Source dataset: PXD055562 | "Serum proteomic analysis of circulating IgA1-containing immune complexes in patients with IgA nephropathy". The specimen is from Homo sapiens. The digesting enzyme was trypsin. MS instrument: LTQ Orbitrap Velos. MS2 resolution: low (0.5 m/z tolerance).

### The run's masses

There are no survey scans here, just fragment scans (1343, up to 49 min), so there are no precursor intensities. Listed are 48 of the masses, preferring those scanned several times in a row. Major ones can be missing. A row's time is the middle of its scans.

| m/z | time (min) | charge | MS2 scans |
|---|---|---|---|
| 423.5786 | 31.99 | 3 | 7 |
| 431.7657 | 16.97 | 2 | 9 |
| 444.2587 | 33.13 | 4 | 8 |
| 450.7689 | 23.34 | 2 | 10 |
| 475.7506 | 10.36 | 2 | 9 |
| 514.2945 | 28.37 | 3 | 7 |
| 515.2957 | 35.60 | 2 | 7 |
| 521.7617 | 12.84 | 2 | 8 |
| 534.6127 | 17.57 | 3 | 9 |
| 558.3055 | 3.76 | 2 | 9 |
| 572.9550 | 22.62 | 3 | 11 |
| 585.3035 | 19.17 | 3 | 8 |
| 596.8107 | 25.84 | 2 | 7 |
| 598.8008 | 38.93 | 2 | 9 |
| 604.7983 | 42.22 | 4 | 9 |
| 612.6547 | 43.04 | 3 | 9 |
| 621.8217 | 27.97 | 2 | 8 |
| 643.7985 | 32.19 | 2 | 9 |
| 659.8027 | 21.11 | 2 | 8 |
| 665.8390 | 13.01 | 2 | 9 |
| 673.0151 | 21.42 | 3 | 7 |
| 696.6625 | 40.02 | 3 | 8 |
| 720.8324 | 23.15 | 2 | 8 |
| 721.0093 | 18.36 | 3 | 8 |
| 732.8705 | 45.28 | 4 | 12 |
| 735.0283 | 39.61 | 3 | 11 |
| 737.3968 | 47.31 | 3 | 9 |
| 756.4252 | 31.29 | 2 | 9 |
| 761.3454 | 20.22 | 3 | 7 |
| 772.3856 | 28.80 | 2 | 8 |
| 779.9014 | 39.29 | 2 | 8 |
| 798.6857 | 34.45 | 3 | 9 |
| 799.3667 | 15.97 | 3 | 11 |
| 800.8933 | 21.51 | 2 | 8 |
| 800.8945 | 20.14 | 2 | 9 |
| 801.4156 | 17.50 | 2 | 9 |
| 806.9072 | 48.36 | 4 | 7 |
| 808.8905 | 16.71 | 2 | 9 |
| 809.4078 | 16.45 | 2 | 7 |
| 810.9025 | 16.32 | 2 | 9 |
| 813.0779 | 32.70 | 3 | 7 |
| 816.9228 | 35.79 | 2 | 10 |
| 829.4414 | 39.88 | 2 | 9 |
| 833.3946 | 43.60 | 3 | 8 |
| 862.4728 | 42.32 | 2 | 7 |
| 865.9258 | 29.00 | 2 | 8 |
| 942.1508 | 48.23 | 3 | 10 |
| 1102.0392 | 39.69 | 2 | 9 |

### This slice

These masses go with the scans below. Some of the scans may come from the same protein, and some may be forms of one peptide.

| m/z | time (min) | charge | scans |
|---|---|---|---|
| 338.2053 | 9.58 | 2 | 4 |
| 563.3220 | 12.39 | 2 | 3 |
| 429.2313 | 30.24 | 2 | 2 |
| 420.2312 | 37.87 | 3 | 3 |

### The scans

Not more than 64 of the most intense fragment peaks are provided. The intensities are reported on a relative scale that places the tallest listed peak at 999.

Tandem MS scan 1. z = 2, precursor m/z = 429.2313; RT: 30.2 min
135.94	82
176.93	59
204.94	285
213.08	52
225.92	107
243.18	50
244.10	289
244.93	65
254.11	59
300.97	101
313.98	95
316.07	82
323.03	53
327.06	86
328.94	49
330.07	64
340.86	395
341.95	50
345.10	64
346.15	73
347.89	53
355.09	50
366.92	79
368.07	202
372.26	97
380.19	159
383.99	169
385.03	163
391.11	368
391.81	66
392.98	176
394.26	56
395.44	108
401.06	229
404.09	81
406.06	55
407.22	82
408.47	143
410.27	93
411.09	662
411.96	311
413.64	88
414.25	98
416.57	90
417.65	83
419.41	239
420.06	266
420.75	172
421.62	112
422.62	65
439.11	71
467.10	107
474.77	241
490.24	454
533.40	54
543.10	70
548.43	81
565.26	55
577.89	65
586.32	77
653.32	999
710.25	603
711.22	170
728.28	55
Peptide call: FGYVFPK (99%)
From: Apolipoprotein B-100 (APOB, P04114)
Annotation: 653.32 -> y5 | 710.25 -> y6 | 490.24 -> y4 | 391.11 -> y3 | 244.10 -> y2 | 204.94 -> b2 | 420.06 -> prec-H2O++ | 368.07 -> b3 | 467.10 -> b4 | 327.06 -> y5++ | 135.94 -> imm(Y) | 439.11 -> a4 | 176.93 -> a2

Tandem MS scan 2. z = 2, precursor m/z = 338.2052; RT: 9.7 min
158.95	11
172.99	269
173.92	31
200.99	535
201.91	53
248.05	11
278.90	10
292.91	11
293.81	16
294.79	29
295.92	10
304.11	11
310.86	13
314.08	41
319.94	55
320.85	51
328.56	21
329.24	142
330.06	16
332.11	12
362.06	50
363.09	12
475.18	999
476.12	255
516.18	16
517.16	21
Peptide call: unidentified

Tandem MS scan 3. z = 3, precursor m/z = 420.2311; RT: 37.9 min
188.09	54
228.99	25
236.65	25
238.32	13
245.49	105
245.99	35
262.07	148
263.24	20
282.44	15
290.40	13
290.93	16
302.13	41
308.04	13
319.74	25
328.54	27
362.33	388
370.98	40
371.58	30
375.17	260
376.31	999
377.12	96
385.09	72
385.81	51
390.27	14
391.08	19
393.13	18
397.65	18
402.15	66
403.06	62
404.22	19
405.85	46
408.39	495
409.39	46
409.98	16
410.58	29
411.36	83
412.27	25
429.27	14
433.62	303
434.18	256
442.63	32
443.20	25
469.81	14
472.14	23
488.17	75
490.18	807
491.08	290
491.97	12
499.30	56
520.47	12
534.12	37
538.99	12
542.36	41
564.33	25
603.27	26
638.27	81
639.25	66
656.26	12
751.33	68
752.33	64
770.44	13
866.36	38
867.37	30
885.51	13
Peptide call: unidentified

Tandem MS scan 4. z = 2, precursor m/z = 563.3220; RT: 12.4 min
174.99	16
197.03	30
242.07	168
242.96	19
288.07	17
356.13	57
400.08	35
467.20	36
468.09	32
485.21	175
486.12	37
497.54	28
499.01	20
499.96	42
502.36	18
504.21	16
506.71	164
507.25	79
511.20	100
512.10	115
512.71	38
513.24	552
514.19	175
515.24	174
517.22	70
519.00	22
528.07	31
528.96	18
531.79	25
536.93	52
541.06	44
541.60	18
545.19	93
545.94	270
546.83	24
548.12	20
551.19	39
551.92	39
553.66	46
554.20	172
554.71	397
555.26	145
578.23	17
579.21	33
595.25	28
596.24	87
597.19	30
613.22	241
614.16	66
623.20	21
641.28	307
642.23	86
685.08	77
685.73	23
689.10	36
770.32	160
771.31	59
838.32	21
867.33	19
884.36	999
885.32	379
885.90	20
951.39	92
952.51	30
Peptide call: QIRDQQPLK (70%); alternatively anything else (30%)
From: Spermatogenesis-associated protein 31C1 (SPATA31C1, P0DKV0), if the peptide is right
Annotation: 884.36 -> y7 | 513.24 -> b4 | 554.71 -> prec-H2O++ | 885.32 -> y7 iso1 | 641.28 -> b5 | 613.22 -> y5 | 514.19 -> b4 iso1 | 485.21 -> y4 | 242.07 -> b2 | 596.24 -> y5-NH3 | 642.23 -> b5 iso1 | 614.16 -> y5 iso1 | 486.12 -> y4 iso1 | 467.20 -> y4-H2O | 597.19 -> y5-NH3 iso1 | 595.25 -> y5-H2O | 623.20 -> b5-H2O

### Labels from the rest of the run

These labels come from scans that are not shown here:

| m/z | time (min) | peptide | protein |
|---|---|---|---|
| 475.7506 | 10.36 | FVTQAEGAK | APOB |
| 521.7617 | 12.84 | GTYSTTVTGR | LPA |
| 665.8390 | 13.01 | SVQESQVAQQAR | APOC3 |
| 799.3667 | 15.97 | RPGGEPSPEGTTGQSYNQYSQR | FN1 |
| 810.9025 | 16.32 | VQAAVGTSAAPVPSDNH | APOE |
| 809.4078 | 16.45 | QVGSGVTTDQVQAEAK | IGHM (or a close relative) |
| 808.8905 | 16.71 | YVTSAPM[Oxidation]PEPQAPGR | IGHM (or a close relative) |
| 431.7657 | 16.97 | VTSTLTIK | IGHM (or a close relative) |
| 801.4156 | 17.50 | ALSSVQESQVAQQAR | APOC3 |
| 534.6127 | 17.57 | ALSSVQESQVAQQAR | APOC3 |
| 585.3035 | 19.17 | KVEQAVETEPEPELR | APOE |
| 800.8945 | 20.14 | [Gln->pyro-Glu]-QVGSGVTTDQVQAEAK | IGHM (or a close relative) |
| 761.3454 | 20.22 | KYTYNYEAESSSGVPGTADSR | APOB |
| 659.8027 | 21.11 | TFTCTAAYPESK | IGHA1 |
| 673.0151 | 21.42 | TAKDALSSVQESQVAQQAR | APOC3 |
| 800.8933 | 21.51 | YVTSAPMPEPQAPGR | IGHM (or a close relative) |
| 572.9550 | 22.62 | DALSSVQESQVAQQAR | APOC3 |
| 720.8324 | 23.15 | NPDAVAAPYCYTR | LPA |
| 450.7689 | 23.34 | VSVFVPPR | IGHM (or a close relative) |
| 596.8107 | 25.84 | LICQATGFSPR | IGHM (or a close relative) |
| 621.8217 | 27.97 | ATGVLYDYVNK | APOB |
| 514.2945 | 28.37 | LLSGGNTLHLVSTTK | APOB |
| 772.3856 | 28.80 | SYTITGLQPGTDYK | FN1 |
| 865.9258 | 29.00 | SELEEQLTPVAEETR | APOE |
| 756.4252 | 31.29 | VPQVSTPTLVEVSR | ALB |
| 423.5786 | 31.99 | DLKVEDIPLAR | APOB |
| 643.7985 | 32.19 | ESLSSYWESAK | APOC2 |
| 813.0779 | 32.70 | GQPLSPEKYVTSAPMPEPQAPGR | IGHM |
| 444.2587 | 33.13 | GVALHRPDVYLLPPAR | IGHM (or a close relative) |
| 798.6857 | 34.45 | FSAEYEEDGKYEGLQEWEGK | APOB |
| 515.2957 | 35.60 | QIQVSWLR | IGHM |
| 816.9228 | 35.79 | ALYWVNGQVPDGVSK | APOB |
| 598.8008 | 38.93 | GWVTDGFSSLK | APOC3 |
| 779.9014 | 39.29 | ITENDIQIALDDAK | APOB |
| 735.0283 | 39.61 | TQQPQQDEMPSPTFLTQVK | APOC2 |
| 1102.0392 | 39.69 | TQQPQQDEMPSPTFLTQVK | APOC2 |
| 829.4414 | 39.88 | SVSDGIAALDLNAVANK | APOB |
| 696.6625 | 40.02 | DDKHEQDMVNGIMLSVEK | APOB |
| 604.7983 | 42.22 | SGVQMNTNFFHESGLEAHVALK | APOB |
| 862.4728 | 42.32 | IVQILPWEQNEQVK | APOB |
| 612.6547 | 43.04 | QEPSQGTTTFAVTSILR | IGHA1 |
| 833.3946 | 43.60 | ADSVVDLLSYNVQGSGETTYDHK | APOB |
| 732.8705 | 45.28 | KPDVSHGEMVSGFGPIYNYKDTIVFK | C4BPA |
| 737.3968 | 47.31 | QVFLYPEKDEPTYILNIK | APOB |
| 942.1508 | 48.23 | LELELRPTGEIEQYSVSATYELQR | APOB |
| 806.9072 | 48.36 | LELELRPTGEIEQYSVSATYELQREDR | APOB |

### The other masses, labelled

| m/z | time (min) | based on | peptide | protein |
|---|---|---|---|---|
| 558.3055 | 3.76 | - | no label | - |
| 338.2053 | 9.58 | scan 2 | no label | - |
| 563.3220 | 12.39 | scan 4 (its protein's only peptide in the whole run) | QIRDQQPLK (uncertain) | SPATA31C1, if the peptide is right (rests on one peptide) |
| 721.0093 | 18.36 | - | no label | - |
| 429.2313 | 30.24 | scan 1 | FGYVFPK | APOB |
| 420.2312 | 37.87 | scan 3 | no label | - |